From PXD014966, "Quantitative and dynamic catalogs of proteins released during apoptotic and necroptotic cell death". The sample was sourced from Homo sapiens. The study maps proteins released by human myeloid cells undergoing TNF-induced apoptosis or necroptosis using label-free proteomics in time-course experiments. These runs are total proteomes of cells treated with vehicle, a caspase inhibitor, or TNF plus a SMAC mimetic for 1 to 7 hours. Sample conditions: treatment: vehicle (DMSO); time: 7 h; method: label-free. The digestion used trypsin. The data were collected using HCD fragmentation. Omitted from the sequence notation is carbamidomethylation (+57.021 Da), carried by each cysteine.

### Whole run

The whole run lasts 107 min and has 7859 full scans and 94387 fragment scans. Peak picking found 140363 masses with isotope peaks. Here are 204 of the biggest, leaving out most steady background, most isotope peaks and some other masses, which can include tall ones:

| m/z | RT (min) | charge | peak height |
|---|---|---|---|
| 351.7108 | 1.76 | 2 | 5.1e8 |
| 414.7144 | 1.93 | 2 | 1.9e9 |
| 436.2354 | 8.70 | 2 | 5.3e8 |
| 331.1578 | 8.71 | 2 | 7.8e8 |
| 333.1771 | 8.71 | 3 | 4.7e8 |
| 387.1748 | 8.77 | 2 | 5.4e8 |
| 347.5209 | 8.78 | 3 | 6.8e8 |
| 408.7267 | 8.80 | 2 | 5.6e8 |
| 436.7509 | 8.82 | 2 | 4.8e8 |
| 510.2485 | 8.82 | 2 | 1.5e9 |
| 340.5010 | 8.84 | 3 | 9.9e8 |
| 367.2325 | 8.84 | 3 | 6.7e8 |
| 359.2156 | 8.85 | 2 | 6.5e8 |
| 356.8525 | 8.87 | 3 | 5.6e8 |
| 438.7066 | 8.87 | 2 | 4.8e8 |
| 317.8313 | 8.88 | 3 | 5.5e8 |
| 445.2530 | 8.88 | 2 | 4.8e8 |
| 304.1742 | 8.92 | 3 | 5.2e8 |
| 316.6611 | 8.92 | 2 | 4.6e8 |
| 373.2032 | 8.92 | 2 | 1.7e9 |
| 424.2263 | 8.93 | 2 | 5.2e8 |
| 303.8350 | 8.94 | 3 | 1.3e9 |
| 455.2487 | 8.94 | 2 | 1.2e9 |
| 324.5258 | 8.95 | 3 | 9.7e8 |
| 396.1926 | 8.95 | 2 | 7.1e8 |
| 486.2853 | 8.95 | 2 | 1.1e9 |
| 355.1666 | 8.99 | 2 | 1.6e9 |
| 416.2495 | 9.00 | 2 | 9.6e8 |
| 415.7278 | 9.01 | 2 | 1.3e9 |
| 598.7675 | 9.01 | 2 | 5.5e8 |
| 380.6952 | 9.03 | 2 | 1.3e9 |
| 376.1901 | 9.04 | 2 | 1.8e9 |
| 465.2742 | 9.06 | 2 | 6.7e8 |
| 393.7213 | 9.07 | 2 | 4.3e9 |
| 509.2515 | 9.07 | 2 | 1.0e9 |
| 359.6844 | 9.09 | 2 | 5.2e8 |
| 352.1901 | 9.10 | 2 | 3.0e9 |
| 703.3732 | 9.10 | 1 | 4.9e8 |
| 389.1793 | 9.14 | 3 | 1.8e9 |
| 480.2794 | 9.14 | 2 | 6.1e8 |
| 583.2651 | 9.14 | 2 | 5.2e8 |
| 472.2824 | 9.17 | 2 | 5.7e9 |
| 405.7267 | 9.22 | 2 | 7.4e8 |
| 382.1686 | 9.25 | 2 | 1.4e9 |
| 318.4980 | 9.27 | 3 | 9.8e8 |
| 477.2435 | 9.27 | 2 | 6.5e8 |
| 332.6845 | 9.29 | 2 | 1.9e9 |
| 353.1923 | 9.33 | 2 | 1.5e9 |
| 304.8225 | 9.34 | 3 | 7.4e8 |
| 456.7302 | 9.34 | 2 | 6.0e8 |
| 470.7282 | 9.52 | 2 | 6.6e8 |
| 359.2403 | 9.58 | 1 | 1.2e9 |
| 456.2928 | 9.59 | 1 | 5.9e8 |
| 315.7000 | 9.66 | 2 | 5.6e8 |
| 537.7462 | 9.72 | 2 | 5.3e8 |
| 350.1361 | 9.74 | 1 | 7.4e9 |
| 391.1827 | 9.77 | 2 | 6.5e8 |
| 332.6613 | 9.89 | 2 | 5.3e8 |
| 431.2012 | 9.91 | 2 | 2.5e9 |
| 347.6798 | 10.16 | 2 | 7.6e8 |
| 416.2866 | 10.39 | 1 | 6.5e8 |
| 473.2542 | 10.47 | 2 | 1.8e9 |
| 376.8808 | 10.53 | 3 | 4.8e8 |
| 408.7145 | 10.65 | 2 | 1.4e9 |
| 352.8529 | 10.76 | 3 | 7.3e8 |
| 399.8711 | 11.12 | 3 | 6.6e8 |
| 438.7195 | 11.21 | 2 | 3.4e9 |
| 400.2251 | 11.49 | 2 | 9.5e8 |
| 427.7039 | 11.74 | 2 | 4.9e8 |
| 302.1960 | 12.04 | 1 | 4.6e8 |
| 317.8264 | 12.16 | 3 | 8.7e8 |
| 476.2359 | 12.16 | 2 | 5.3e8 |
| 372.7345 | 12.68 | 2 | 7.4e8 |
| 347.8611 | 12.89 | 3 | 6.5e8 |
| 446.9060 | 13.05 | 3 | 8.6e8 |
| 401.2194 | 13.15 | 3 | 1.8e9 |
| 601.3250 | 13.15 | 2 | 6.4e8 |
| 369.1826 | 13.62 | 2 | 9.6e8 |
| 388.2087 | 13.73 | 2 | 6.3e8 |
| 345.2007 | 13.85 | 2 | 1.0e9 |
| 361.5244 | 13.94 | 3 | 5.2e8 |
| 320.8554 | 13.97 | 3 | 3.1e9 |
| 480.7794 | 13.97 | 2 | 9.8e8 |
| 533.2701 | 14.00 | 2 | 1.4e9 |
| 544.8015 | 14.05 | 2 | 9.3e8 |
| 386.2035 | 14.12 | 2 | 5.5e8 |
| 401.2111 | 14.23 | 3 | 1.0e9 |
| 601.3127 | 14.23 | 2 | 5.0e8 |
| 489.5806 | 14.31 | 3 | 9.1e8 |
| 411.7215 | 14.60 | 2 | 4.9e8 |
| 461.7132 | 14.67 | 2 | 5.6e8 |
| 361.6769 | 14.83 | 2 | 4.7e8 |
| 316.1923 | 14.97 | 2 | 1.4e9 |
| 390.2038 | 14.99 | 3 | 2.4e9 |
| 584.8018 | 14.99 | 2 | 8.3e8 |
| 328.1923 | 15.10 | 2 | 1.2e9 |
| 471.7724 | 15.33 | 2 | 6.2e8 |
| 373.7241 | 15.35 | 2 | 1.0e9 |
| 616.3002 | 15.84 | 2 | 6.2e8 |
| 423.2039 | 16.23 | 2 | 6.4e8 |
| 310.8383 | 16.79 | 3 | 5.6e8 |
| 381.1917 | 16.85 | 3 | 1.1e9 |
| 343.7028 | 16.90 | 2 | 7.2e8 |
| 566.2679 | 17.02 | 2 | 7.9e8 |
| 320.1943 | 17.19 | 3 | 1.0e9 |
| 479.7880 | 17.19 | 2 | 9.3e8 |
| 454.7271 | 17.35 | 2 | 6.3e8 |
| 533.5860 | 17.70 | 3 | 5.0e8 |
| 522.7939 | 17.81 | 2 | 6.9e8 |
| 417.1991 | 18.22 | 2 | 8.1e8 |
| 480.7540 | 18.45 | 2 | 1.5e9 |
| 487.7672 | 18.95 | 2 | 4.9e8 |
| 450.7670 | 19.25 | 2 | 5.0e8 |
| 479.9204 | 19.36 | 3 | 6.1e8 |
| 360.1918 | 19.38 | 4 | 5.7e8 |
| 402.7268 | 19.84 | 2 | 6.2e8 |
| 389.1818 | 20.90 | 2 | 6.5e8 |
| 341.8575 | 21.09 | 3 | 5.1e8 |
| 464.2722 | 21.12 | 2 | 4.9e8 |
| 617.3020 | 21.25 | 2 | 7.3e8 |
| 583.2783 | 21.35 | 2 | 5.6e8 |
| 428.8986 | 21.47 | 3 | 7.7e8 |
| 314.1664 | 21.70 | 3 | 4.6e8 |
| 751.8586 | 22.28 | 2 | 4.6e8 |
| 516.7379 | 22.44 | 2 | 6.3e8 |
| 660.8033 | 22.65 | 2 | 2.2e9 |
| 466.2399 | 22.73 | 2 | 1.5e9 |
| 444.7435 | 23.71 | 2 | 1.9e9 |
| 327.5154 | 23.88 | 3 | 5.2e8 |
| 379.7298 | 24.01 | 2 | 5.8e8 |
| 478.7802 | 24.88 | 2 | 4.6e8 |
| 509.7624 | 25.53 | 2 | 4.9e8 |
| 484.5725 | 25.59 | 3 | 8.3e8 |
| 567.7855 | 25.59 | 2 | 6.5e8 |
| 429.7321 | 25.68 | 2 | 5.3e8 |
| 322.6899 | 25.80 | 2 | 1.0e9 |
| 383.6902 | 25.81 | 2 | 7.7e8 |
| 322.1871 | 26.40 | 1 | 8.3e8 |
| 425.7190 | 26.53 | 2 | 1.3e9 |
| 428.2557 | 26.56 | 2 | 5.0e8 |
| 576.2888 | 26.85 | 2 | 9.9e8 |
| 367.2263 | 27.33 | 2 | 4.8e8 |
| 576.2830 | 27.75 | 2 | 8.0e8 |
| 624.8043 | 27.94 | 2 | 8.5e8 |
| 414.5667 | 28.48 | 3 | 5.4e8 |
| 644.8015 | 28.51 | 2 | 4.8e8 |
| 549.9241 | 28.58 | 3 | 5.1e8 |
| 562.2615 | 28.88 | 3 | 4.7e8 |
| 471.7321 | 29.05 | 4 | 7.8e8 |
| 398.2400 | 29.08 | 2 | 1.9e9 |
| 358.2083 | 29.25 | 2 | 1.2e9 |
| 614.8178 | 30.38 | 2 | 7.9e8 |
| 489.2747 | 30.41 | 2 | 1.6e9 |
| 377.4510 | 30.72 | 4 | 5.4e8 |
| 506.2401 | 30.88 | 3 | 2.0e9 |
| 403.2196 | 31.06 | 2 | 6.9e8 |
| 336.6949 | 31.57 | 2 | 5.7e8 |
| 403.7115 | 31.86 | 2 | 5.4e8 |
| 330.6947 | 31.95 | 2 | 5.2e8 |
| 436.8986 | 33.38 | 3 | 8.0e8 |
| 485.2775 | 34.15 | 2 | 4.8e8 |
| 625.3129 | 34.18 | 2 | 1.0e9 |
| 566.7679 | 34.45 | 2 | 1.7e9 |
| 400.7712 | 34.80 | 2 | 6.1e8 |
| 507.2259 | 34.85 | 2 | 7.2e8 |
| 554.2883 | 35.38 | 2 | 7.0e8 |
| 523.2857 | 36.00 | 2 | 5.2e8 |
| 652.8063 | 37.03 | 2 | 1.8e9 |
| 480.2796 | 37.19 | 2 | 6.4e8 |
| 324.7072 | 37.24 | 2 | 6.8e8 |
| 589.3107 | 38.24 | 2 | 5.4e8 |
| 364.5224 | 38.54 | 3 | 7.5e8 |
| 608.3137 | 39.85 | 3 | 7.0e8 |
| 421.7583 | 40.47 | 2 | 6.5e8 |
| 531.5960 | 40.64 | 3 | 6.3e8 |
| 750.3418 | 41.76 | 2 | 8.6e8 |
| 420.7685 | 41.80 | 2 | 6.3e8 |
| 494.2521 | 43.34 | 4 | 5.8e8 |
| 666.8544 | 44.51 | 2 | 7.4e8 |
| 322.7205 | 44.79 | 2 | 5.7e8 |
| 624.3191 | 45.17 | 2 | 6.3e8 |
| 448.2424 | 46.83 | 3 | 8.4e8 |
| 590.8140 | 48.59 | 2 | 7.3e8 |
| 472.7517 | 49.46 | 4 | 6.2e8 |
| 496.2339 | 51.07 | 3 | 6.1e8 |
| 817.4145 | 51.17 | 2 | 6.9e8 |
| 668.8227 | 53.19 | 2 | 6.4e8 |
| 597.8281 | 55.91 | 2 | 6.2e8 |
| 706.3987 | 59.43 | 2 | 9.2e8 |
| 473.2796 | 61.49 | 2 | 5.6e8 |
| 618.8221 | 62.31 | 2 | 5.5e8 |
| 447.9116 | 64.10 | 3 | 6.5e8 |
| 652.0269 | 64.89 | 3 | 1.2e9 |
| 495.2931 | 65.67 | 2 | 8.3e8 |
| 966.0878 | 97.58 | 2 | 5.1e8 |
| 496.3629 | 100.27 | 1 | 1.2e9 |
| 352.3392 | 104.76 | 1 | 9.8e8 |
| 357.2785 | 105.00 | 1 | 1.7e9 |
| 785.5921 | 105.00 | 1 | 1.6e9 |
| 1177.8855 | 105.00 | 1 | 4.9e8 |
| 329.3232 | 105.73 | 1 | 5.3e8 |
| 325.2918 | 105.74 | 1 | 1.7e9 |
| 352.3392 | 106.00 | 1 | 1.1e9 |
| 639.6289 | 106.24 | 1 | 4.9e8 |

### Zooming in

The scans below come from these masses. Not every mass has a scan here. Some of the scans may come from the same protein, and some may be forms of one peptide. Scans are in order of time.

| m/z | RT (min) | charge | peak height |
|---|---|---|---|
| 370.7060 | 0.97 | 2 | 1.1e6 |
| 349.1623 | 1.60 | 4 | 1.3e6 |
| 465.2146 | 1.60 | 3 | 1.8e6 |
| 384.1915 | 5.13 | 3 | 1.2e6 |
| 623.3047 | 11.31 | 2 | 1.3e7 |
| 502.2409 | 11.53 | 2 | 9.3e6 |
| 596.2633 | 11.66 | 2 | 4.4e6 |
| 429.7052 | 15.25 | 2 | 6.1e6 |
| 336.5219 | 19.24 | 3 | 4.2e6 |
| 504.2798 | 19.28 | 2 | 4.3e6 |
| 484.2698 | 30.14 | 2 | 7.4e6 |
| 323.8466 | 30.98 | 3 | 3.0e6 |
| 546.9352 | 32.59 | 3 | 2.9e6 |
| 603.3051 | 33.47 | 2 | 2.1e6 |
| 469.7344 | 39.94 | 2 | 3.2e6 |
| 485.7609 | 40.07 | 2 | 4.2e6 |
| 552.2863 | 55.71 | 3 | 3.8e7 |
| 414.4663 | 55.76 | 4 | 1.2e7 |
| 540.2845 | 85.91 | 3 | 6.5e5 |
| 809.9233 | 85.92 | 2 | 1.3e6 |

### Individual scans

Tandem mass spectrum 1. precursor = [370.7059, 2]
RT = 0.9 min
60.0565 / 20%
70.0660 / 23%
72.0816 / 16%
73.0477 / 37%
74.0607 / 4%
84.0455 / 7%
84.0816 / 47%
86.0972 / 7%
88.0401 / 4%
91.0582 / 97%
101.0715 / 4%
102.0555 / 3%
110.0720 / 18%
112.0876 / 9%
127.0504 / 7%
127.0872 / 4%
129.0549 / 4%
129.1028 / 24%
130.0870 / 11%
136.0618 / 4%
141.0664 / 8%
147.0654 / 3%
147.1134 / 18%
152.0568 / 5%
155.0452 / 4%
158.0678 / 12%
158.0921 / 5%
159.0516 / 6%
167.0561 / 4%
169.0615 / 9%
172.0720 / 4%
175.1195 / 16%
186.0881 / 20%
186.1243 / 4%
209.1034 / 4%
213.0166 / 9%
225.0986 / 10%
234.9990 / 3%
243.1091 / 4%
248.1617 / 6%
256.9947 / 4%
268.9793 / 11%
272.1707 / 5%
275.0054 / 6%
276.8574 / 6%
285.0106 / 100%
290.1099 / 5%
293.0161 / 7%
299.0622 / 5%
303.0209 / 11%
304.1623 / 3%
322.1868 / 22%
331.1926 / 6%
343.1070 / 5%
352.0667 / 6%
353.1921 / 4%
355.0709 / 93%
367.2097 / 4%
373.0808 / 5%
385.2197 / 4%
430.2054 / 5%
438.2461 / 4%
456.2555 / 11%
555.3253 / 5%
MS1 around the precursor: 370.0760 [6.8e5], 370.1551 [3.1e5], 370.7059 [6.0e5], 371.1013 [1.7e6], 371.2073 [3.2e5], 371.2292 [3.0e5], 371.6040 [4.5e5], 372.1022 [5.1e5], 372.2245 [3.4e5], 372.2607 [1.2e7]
Possible peptides:
  ANVAHTK (0.99)
Annotation: 72.08 = imm. V, 74.06 = imm. T, 84.08 = imm. K-NH3, 110.07 = imm. H, 129.10 = y1-H2O, 130.09 = y1-NH3, 147.11 = y1, 158.09 = a2, 169.06 = b2-NH3, 186.09 = b2, 248.16 = y2, 367.21 = y3-H2O, 385.22 = y3, 438.25 = y4-H2O, 456.26 = y4, 555.33 = y5

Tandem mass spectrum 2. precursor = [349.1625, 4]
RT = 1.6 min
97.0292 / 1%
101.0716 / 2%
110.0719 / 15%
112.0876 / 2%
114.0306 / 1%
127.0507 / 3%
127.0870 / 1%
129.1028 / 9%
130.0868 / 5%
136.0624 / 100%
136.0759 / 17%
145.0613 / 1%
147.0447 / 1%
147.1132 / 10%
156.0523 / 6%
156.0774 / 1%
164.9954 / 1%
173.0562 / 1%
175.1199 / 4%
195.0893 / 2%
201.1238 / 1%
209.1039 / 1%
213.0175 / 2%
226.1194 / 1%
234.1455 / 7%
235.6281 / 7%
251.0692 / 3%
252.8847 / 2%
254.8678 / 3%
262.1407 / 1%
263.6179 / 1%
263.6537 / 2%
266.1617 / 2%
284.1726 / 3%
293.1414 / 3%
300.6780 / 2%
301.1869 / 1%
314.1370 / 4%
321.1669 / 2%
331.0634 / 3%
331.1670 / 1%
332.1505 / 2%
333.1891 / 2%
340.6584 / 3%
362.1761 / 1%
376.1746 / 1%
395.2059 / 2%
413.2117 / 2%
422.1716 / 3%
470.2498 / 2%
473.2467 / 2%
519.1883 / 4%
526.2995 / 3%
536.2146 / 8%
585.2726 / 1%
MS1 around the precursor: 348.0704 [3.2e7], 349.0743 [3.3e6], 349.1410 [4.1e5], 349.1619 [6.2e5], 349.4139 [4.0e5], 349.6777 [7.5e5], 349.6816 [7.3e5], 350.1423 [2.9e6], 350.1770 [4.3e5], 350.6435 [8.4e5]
Possible peptides:
  HGHHGPGAQCAHK (0.99)
Annotation: 101.07 = imm. Q, 110.07 = imm. H, 129.10 = y1-H2O, 130.09 = y1-NH3, 147.11 = y1, 195.09 = b2, 263.62 = b5²⁺, 266.16 = y2-H2O, 284.17 = y2, 314.14 = b3-H2O, 332.15 = b3, 340.66 = b7²⁺, 376.17 = b8²⁺

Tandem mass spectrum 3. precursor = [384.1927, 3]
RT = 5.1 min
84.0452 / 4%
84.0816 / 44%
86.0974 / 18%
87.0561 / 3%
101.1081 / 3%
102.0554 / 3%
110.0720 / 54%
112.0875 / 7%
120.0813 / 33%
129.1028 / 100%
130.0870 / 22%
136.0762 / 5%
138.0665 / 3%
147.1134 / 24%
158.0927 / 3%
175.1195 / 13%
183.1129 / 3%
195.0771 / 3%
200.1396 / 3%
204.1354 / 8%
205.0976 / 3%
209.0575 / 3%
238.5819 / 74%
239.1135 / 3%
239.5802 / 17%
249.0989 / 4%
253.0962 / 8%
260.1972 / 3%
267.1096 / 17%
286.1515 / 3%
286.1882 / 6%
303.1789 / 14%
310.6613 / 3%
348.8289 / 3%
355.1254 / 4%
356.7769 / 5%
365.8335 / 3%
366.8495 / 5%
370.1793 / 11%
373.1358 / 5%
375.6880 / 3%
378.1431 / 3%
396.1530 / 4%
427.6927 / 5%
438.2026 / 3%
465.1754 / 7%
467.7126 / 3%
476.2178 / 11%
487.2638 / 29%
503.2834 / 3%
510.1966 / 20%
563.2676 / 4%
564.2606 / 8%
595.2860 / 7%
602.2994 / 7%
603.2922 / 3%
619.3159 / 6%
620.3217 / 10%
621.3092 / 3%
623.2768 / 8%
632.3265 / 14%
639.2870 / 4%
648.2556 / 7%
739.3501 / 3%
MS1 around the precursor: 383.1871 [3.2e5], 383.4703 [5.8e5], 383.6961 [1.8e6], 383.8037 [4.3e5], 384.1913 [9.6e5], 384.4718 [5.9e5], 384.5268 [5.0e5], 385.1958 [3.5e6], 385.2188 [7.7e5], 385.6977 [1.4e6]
Possible peptides:
  AKPDHDPNTR (0.99)
Annotation: 84.08 = imm. K-NH3, 87.06 = imm. N, 101.11 = imm. K, 110.07 = imm. H, 112.09 = imm. R-NH3, 158.09 = y1-NH3, 175.12 = y1, 183.11 = b2-NH3, 200.14 = b2, 370.18 = y6²⁺, 427.69 = y7²⁺, 438.20 = b8²⁺, 465.18 = internal PDHD, 476.22 = y8²⁺, 487.26 = y4, 739.35 = y6

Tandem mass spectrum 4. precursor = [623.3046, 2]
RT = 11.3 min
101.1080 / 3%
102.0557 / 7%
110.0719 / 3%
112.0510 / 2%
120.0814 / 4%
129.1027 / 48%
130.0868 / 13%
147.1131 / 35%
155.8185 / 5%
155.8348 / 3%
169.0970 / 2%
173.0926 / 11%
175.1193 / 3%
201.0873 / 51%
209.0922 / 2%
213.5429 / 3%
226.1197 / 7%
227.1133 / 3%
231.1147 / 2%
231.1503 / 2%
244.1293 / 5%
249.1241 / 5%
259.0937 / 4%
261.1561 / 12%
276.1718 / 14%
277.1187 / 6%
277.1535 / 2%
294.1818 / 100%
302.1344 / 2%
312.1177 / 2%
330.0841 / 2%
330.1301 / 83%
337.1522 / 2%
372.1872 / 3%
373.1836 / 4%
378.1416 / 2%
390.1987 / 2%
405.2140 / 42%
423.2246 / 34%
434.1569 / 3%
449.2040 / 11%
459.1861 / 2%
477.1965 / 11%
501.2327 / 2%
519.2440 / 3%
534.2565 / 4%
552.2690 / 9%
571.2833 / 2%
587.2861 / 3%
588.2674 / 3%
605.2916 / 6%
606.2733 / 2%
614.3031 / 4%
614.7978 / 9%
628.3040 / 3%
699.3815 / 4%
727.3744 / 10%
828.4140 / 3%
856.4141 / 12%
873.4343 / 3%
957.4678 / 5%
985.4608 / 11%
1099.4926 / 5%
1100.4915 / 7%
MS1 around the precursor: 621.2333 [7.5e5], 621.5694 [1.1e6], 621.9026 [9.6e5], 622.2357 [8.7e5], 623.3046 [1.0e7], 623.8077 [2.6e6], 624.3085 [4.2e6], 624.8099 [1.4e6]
Possible peptides:
  SREPTGVEENK (0.99)
Annotation: 101.11 = imm. K, 102.06 = imm. E, 129.10 = y1-H2O, 130.09 = y1-NH3, 147.11 = y1, 227.11 = b2-NH3, 244.13 = y2-NH3, 261.16 = y2, 372.19 = y3-H2O, 373.18 = b3, 390.20 = y3, 501.23 = y4-H2O, 519.24 = y4, 571.28 = b5, 614.30 = p-H2O²⁺, 614.80 = p-NH3²⁺, 628.30 = b6, 699.38 = a7, 727.37 = b7, 856.41 = b8, 873.43 = y8, 957.47 = a9, 985.46 = b9

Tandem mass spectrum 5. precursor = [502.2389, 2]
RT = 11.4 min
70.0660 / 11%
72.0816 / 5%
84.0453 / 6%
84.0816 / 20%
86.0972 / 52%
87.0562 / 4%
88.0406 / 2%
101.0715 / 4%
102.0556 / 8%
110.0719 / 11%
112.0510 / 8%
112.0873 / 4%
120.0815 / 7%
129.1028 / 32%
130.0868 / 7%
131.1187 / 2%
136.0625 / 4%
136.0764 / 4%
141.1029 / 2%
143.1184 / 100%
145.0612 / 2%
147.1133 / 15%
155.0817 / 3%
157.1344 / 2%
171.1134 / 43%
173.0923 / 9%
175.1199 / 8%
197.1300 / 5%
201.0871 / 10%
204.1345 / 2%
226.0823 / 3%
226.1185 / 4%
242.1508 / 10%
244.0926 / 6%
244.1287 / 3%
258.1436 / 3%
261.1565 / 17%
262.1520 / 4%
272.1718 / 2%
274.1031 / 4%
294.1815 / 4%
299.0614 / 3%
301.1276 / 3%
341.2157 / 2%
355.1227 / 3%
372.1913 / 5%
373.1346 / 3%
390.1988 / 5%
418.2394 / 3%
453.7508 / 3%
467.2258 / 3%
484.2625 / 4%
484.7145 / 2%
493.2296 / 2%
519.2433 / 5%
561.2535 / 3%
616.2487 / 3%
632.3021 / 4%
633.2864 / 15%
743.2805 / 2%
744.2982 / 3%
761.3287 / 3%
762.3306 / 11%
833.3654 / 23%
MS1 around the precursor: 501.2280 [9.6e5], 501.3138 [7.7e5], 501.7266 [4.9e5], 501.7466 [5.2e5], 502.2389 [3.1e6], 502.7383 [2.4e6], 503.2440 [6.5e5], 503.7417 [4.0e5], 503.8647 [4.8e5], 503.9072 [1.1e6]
Possible peptides:
  GLAENEENK (0.99)
Annotation: 84.05 = imm. E-H2O, 84.08 = imm. K-NH3, 86.10 = imm. L/I, 87.06 = imm. N, 102.06 = imm. E, 129.10 = y1-H2O, 130.09 = y1-NH3, 143.12 = a2, 147.11 = y1, 171.11 = b2, 173.09 = internal AE-CO, 201.09 = internal AE, 226.08 = internal EN-H2O, 242.15 = b3, 244.09 = internal EN, 244.13 = y2-NH3, 261.16 = y2, 372.19 = y3-H2O, 373.13 = internal ENE, 390.20 = y3, 467.23 = b5-H2O, 493.23 = p-H2O²⁺, 519.24 = y4, 633.29 = y5, 762.33 = y6, 833.37 = y7

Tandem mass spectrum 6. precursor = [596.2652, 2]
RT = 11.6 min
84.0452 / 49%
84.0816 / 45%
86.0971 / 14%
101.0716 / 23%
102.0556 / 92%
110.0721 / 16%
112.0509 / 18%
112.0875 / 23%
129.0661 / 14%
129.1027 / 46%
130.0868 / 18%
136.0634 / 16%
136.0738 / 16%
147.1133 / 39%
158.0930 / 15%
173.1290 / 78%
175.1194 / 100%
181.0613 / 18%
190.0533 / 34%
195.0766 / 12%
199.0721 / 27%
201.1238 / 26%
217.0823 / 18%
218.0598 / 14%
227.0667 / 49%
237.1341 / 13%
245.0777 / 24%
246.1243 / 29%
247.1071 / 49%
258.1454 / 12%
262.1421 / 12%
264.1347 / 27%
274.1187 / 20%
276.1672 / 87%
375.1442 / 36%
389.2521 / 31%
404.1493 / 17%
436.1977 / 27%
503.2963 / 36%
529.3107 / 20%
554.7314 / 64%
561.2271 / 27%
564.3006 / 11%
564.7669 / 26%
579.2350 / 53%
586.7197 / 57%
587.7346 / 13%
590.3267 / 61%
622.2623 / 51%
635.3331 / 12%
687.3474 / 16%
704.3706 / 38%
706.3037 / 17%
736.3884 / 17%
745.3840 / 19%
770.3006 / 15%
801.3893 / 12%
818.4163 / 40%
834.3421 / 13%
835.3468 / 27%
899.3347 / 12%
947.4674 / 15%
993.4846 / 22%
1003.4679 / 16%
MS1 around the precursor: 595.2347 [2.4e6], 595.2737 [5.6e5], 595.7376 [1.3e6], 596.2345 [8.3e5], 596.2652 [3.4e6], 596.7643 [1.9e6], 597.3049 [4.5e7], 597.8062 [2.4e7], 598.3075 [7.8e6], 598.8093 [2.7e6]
Possible peptides:
  EDENNSNITR (0.99)
Annotation: 84.05 = imm. E-H2O, 86.10 = imm. L/I, 102.06 = a1, 112.09 = imm. R-NH3, 158.09 = y1-NH3, 175.12 = y1, 217.08 = a2, 227.07 = b2-H2O, 245.08 = b2, 276.17 = y2, 389.25 = y3, 503.30 = y4, 590.33 = y5, 687.35 = y6-NH3, 704.37 = y6, 801.39 = y7-NH3, 818.42 = y7, 899.33 = b8-NH3

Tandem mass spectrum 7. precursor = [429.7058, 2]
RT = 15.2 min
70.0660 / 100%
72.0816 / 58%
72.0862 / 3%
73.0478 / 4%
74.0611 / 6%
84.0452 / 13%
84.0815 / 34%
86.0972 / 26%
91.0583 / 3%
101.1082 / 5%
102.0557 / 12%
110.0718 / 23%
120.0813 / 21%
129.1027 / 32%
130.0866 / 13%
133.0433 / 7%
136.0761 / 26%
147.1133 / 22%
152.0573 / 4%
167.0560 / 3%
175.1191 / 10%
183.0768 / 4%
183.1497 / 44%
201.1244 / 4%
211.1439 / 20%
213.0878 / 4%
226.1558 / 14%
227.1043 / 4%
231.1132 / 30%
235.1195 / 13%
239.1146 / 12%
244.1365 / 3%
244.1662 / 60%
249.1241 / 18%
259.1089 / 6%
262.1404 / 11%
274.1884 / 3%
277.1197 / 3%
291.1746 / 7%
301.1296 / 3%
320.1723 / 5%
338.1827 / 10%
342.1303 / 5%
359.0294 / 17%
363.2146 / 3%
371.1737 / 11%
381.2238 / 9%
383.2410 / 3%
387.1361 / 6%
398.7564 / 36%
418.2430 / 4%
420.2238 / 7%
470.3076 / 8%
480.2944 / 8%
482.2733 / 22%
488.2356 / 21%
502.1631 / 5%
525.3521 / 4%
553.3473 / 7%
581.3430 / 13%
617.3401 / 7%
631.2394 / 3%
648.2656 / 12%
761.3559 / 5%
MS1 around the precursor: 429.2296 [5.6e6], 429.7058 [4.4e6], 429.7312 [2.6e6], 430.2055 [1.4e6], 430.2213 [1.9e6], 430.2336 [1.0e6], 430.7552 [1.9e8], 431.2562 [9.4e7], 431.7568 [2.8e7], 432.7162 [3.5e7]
Possible peptides:
  PLCPEDK (0.98)
Annotation: 70.07 = imm. P, 84.05 = imm. E-H2O, 84.08 = imm. K-NH3, 86.10 = imm. L/I, 101.11 = imm. K, 102.06 = imm. E, 129.10 = y1-H2O, 130.09 = y1-NH3, 133.04 = imm. C(cam), 147.11 = y1, 183.15 = a2, 211.14 = b2, 262.14 = y2, 342.13 = internal PED, 371.17 = b3, 387.14 = internal CPE, 488.24 = y4, 502.16 = internal CPED, 631.24 = y5-NH3, 648.27 = y5, 761.36 = y6

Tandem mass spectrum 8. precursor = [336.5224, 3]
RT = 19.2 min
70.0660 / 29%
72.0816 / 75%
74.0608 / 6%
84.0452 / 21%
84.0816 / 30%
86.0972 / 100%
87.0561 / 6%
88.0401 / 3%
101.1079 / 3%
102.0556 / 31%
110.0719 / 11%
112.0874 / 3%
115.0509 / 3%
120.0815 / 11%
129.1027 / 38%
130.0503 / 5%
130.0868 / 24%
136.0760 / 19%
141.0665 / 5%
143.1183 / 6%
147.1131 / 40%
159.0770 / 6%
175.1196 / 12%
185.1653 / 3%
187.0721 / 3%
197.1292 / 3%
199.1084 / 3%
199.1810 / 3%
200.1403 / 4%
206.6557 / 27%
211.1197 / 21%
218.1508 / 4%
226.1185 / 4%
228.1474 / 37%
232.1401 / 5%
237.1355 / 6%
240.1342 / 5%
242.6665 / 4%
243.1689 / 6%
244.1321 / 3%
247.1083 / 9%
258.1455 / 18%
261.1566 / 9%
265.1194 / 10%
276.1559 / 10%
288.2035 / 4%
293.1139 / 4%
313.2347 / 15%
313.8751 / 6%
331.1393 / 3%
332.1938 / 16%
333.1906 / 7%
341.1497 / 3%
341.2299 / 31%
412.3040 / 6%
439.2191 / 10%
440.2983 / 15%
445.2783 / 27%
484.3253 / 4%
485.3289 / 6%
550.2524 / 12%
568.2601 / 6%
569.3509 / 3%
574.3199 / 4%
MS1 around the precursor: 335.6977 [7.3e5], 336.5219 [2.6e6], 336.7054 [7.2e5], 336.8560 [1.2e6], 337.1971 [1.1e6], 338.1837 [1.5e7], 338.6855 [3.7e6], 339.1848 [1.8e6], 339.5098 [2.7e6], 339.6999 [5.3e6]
Possible peptides:
  ARIVEYEK (0.99)
Annotation: 72.08 = imm. V, 74.06 = y1²⁺, 84.05 = imm. E-H2O, 84.08 = imm. K-NH3, 86.10 = imm. L/I, 101.11 = imm. K, 102.06 = imm. E, 112.09 = imm. R-NH3, 129.10 = y1-H2O, 130.09 = y1-NH3, 136.08 = imm. Y, 147.11 = y1, 211.12 = b2-NH3, 228.15 = b2, 258.15 = y2-H2O, 265.12 = internal EY-CO, 276.16 = y2, 293.11 = internal EY, 313.23 = a3, 341.23 = b3, 412.30 = a4, 439.22 = y3, 440.30 = b4, 550.25 = y4-H2O, 568.26 = y4

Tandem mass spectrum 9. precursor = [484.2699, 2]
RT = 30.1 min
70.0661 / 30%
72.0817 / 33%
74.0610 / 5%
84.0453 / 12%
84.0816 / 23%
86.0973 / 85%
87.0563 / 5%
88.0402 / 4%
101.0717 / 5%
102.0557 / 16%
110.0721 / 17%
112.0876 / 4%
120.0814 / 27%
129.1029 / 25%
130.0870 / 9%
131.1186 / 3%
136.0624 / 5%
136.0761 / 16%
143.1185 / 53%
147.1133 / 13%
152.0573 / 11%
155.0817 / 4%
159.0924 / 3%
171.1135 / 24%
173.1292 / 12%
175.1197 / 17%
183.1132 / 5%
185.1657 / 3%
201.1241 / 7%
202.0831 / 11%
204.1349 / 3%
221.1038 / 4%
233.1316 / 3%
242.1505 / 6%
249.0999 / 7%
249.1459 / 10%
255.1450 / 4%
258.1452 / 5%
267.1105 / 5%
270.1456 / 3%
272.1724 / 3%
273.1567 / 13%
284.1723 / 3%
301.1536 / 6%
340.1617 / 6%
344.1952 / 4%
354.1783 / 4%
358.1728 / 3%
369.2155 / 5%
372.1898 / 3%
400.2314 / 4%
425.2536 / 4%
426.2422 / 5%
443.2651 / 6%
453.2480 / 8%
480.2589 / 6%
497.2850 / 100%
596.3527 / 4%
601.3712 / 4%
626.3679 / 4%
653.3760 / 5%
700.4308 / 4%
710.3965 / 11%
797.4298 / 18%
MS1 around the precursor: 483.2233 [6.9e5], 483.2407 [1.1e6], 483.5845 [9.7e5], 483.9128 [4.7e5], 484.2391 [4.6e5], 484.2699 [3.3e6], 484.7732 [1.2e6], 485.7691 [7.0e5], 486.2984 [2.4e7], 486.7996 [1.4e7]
Possible peptides:
  GLSGGVPGPAR (0.98)
Annotation: 70.07 = imm. P, 72.08 = imm. V, 86.10 = imm. L/I, 112.09 = imm. R-NH3, 143.12 = a2, 155.08 = internal PG, 171.11 = b2, 173.13 = internal LS-CO, 175.12 = y1, 183.11 = internal LS-H2O, 201.12 = internal LS, 202.08 = internal SGG, 249.15 = y5²⁺, 258.15 = b3, 301.15 = internal SGGV, 344.20 = a5, 354.18 = b5-H2O, 372.19 = b5, 400.23 = y4, 453.25 = b6-H2O, 480.26 = y5-NH3, 497.29 = y5, 596.35 = y6, 653.38 = y7, 710.40 = y8, 797.43 = y9

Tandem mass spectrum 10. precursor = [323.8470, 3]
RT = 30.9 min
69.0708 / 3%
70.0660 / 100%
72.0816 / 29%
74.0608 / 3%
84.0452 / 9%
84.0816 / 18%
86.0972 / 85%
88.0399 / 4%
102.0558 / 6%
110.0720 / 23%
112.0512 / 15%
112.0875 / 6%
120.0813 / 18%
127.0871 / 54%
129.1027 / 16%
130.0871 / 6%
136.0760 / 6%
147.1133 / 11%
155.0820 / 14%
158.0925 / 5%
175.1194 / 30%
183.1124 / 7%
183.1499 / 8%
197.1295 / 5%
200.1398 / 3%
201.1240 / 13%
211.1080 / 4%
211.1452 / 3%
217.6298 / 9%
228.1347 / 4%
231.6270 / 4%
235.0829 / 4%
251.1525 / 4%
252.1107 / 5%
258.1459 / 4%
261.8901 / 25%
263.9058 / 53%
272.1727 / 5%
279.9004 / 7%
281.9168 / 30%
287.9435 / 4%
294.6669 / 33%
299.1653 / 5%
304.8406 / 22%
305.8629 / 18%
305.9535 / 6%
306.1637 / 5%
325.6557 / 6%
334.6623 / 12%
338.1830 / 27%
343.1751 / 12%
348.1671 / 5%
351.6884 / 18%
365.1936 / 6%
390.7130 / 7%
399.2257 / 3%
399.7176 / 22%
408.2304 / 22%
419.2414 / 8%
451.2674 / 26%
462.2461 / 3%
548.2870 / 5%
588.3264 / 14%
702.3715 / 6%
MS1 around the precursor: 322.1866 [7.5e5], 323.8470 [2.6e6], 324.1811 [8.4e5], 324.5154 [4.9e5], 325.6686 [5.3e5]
Possible peptides:
  GPLNHLYR (0.99)
Annotation: 70.07 = imm. P, 86.10 = imm. L/I, 110.07 = imm. H, 112.09 = imm. R-NH3, 127.09 = a2, 136.08 = imm. Y, 155.08 = b2, 158.09 = y1-NH3, 175.12 = y1, 183.15 = internal PL-CO, 200.14 = internal LN-CO, 211.15 = internal PL, 228.13 = internal LN, 251.15 = internal HL, 252.11 = internal NH, 294.67 = y4²⁺, 304.84 = y7³⁺, 338.18 = y2, 343.18 = y5-NH3²⁺, 351.69 = y5²⁺, 365.19 = internal LNH, 399.72 = y6-NH3²⁺, 408.23 = y6²⁺, 451.27 = y3, 462.25 = internal PLNH, 588.33 = y4, 702.37 = y5

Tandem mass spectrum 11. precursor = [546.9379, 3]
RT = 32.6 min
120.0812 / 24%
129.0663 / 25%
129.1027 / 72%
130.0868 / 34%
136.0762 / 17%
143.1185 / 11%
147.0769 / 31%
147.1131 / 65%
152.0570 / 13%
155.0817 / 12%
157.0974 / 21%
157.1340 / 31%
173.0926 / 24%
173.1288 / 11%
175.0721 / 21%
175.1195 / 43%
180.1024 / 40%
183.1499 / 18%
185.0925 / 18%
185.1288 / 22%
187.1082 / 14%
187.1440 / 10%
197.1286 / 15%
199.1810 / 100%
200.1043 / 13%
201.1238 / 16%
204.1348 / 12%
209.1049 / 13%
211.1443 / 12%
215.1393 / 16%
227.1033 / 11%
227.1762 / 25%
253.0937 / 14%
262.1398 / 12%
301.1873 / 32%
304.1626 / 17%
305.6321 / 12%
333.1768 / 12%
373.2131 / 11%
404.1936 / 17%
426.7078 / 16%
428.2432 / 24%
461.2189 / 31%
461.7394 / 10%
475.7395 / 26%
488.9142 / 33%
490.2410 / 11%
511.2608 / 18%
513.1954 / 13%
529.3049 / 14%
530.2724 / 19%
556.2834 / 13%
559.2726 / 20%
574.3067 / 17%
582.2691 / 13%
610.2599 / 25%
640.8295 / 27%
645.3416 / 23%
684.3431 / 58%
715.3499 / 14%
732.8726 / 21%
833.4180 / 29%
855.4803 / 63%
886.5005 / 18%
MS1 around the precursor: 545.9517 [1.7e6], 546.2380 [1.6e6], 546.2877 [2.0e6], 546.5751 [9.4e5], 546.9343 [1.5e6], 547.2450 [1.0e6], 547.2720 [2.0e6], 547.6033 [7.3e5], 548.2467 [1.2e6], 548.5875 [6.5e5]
Possible peptides:
  SSPSGSSGHPLALGPCK (0.90)
Annotation: 129.10 = y1-H2O, 130.09 = y1-NH3, 147.08 = a2, 147.11 = y1, 175.07 = b2, 404.19 = y3, 428.24 = y8²⁺, 461.22 = y4, 488.91 = y15³⁺, 574.31 = y5, 640.83 = y13²⁺, 645.34 = y6, 684.34 = y14²⁺, 732.87 = y15²⁺, 855.48 = y8

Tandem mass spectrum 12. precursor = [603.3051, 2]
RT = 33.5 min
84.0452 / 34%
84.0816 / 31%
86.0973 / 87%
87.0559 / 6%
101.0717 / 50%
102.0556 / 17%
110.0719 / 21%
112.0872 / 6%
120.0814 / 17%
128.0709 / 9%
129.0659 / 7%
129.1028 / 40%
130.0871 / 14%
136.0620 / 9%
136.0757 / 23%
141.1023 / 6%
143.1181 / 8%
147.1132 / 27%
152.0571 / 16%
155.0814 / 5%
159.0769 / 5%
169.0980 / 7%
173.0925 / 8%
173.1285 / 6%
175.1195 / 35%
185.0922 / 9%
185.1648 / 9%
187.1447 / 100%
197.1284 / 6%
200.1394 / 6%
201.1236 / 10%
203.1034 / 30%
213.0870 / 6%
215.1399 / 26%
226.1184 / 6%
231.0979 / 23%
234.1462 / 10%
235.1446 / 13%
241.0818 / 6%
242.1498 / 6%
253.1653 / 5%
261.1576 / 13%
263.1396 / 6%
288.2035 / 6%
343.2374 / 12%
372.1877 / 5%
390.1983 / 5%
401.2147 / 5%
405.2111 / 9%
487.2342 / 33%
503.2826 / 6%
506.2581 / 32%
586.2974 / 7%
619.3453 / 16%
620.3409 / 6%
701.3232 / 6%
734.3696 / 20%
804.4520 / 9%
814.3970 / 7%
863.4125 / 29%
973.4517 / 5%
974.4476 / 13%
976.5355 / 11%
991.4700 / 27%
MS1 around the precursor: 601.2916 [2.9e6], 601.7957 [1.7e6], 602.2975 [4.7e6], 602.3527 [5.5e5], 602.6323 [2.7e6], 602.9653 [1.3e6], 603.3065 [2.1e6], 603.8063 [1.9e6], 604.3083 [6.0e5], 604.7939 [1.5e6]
Possible peptides:
  LTQEDLHHGR (0.99)
Annotation: 84.05 = imm. E-H2O, 86.10 = imm. L/I, 101.07 = imm. Q, 102.06 = imm. E, 110.07 = imm. H, 112.09 = imm. R-NH3, 175.12 = y1, 187.14 = a2, 197.13 = b2-H2O, 215.14 = b2, 487.23 = y8-H2O²⁺, 506.26 = y4, 619.35 = y5, 734.37 = y6, 863.41 = y7, 973.45 = y8-H2O, 974.45 = y8-NH3, 991.47 = y8

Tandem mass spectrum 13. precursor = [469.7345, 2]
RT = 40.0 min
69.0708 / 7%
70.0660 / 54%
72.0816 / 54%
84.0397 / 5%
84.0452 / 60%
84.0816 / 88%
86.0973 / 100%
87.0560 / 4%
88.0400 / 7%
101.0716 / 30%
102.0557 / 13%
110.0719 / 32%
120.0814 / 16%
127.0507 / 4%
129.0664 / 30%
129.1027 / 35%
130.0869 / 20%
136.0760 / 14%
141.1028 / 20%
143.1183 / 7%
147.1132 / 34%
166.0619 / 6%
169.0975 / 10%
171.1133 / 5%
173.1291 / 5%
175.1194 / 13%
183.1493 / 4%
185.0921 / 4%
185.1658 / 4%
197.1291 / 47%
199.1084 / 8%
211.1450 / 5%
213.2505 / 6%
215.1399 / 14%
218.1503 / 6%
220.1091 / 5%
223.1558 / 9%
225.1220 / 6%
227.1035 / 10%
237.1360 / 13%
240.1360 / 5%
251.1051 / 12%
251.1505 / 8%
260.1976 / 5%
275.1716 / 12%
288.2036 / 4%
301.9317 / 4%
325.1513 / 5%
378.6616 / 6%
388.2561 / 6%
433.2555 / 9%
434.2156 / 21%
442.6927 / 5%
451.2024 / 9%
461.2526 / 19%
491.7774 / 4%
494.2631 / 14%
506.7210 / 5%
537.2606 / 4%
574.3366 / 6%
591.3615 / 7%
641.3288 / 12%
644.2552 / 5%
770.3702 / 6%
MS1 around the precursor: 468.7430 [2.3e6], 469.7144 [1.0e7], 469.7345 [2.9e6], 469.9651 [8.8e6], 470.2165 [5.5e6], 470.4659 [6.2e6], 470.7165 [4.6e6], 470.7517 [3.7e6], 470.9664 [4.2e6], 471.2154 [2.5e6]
Possible peptides:
  APEFPSYK (0.99)
Annotation: 70.07 = imm. P, 84.05 = imm. E-H2O, 84.08 = imm. K-NH3, 102.06 = imm. E, 120.08 = imm. F, 129.10 = y1-H2O, 130.09 = y1-NH3, 136.08 = imm. Y, 141.10 = a2, 147.11 = y1, 169.10 = b2, 434.22 = y7²⁺, 494.26 = y4, 641.33 = y5, 770.37 = y6

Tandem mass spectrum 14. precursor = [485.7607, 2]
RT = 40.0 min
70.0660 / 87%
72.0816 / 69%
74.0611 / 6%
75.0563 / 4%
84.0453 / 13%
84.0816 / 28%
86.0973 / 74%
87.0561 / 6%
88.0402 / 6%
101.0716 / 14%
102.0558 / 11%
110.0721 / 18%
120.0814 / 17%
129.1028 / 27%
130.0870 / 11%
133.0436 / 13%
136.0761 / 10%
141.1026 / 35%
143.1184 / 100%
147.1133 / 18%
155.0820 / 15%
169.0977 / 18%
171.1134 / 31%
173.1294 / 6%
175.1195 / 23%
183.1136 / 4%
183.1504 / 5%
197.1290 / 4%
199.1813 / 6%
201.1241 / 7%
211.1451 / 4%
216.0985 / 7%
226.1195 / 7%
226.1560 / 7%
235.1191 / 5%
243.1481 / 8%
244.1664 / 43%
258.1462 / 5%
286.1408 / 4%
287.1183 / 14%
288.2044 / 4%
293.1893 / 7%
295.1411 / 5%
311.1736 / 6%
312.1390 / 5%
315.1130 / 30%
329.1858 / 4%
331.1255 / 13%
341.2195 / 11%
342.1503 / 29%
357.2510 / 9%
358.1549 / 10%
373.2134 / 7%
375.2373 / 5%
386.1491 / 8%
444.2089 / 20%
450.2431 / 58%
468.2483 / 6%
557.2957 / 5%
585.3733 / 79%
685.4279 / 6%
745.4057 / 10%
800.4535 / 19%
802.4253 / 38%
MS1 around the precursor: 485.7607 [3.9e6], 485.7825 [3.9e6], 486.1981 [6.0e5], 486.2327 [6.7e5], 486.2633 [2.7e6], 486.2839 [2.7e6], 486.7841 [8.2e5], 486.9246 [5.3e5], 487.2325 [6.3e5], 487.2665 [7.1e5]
Possible peptides:
  APGCPLSIR (0.99)
Annotation: 70.07 = imm. P, 86.10 = imm. L/I, 133.04 = imm. C(cam), 141.10 = a2, 169.10 = b2, 175.12 = y1, 226.12 = b3, 288.20 = y2, 293.19 = y5²⁺, 315.11 = internal PGC, 358.15 = a4, 375.24 = y3, 386.15 = b4, 450.24 = y8²⁺, 585.37 = y5, 745.41 = y6, 802.43 = y7

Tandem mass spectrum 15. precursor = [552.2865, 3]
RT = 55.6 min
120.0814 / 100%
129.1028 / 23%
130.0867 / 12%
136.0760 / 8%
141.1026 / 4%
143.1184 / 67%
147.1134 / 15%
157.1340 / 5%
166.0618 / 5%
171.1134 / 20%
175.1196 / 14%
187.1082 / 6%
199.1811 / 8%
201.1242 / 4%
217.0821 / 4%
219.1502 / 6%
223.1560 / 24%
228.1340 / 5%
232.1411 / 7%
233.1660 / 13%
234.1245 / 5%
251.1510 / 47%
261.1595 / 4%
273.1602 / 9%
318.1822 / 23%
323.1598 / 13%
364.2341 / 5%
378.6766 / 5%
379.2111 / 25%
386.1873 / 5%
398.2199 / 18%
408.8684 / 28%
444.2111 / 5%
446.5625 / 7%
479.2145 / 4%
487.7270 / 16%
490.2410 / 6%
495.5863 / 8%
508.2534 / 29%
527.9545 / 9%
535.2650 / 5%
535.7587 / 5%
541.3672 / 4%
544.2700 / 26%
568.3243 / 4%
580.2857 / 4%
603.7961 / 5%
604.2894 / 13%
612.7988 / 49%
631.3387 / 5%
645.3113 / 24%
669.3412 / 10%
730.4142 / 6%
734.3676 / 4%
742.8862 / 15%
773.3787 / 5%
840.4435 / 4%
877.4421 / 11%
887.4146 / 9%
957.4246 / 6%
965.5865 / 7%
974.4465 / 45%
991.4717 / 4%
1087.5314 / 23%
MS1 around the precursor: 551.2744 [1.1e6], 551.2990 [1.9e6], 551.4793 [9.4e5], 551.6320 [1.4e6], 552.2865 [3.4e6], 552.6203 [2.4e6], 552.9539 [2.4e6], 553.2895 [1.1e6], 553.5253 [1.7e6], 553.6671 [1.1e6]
Possible peptides:
  GIFLHLSNQHEFGR (0.99)
Annotation: 120.08 = imm. F, 143.12 = a2, 171.11 = b2, 175.12 = y1, 201.12 = internal LS, 223.16 = internal LH-CO, 232.14 = y2, 233.17 = internal IF-CO, 251.15 = internal LH, 261.16 = internal IF, 318.18 = b3, 323.16 = y5²⁺, 364.23 = internal LHL, 378.68 = y6-NH3²⁺, 379.21 = y3, 398.22 = internal FLH, 444.21 = y7²⁺, 446.56 = y11³⁺, 479.21 = y8-NH3²⁺, 487.73 = y8²⁺, 490.24 = y4-H2O, 495.59 = y12³⁺, 508.25 = y4, 535.27 = y9-H2O²⁺, 535.76 = y9-NH3²⁺, 544.27 = y9²⁺, 568.32 = b5, 603.80 = y10-H2O²⁺, 604.29 = y10-NH3²⁺, 612.80 = y10²⁺, 645.31 = y5, 669.34 = y11²⁺, 734.37 = y12-NH3²⁺, 773.38 = y6, 887.41 = y7, 957.42 = y8-NH3, 974.45 = y8, 1087.53 = y9

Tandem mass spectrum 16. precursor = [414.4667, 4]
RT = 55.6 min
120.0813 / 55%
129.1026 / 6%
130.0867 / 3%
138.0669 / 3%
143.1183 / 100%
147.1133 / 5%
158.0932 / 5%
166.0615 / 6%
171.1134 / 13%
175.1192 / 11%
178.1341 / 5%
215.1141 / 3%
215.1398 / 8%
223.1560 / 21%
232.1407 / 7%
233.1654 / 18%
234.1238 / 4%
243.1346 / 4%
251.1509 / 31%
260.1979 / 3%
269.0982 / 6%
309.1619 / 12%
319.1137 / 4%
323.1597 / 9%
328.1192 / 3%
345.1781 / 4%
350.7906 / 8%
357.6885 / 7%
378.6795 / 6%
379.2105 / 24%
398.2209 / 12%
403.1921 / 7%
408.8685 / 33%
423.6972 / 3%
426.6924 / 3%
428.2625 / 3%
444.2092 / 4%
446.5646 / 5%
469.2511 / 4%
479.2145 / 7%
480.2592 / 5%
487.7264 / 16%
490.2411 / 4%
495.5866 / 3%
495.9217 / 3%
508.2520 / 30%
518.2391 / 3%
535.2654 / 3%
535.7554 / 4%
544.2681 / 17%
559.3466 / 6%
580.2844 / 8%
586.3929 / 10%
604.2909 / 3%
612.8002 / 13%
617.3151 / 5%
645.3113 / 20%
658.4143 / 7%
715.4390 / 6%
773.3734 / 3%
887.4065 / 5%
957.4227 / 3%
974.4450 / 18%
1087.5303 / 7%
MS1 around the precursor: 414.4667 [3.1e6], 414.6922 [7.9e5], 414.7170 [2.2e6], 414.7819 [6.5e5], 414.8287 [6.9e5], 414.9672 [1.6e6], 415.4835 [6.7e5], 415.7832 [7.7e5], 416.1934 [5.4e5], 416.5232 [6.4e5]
The same neutral mass as scan 15, in a different charge state and at about the same time. Shared peaks include that scan's y7²⁺, y8, y8²⁺, y9, y9²⁺, y10²⁺, y11³⁺ and y12³⁺.
Possible peptides:
  GIFLHLSNQHEFGR (0.99)
Annotation: 120.08 = imm. F, 143.12 = a2, 158.09 = y1-NH3, 171.11 = b2, 175.12 = y1, 215.11 = y2-NH3, 223.16 = internal LH-CO, 232.14 = y2, 251.15 = internal LH, 323.16 = y5²⁺, 378.68 = y6-NH3²⁺, 379.21 = y3, 398.22 = internal FLH, 408.87 = y10³⁺, 444.21 = y7²⁺, 446.56 = y11³⁺, 479.21 = y8-NH3²⁺, 487.73 = y8²⁺, 490.24 = y4-H2O, 495.59 = y12³⁺, 495.92 = y12³⁺ iso1, 508.25 = y4, 535.27 = y9-H2O²⁺, 535.76 = y9-NH3²⁺, 544.27 = y9²⁺, 604.29 = y10-NH3²⁺, 612.80 = y10²⁺, 645.31 = y5, 773.37 = y6, 887.41 = y7, 957.42 = y8-NH3, 974.45 = y8, 1087.53 = y9

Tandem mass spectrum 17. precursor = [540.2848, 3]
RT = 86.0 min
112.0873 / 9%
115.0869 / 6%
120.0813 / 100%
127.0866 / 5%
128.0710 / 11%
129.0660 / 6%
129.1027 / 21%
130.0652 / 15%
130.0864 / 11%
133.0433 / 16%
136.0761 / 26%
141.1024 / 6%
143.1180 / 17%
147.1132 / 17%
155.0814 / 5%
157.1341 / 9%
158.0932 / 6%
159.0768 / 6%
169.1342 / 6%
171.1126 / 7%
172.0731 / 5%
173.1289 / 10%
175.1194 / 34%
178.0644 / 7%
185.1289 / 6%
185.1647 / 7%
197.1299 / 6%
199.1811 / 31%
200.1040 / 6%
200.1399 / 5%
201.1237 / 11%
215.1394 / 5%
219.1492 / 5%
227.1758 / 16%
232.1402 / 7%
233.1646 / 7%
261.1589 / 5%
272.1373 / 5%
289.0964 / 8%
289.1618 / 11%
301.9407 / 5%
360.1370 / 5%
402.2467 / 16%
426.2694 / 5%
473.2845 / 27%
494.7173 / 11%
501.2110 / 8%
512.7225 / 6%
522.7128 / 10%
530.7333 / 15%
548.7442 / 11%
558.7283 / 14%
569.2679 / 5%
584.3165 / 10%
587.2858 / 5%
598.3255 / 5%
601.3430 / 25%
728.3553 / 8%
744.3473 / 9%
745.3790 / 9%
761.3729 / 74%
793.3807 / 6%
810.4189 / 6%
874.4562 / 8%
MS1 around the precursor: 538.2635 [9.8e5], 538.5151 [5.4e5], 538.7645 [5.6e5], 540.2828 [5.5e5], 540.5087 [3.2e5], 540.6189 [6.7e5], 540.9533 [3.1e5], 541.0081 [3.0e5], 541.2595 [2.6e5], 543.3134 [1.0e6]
Possible peptides:
  LLEAGNFICQALNR (0.99)
Annotation: 112.09 = imm. R-NH3, 120.08 = imm. F, 129.07 = internal AG, 133.04 = imm. C(cam), 157.13 = internal AL-CO, 158.09 = y1-NH3, 172.07 = internal GN, 175.12 = y1, 185.13 = internal AL, 199.18 = a2, 200.10 = internal QA, 227.18 = b2, 233.16 = internal FI-CO, 261.16 = internal FI, 272.14 = y2-NH3, 289.10 = internal CQ, 289.16 = y2, 360.14 = internal CQA, 402.25 = y3, 473.28 = y4, 584.32 = y5-NH3, 598.33 = b6, 601.34 = y5, 744.35 = y6-NH3, 761.37 = y6, 874.46 = y7

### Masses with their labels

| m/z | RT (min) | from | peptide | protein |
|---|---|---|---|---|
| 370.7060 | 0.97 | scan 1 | ANVAHTK | USP9X |
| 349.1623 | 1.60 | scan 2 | HGHHGPGAQCAHK | STT3B |
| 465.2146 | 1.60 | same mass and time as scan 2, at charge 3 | HGHHGPGAQCAHK | STT3B |
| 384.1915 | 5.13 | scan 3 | AKPDHDPNTR | XRN1 |
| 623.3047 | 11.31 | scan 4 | SREPTGVEENK | RBBP6 |
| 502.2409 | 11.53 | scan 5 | GLAENEENK | TMEM259 |
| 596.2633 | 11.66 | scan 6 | EDENNSNITR | KNL1 |
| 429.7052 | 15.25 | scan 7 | PLCPEDK | FHIP2A |
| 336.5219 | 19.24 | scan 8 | ARIVEYEK | ATP5PD |
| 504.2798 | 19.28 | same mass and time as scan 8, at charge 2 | ARIVEYEK | ATP5PD |
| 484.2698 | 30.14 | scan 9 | GLSGGVPGPAR | ADGRA2 |
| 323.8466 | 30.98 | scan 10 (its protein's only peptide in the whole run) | GPLNHLYR | ZWILCH (rests on one peptide) |
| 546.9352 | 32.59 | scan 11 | SSPSGSSGHPLALGPCK | ADGRA2 |
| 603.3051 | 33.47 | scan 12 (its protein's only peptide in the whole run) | LTQEDLHHGR | SLC9A8 (rests on one peptide) |
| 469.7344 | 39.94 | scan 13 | APEFPSYK | USP48 |
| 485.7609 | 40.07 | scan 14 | APGCPLSIR | ADGRA2 |
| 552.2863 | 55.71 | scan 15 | GIFLHLSNQHEFGR | PLOD3 |
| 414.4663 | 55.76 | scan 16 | GIFLHLSNQHEFGR | PLOD3 |
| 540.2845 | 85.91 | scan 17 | LLEAGNFICQALNR | HMGCL |
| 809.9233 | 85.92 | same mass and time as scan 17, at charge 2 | LLEAGNFICQALNR | HMGCL |

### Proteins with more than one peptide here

- Scans 9, 11 and 14: 3 peptides of Adhesion G protein-coupled receptor A2 (ADGRA2, Q96PE1). These scans cover residues 34-42, 53-63 and 1119-1135 of its 1338 residues.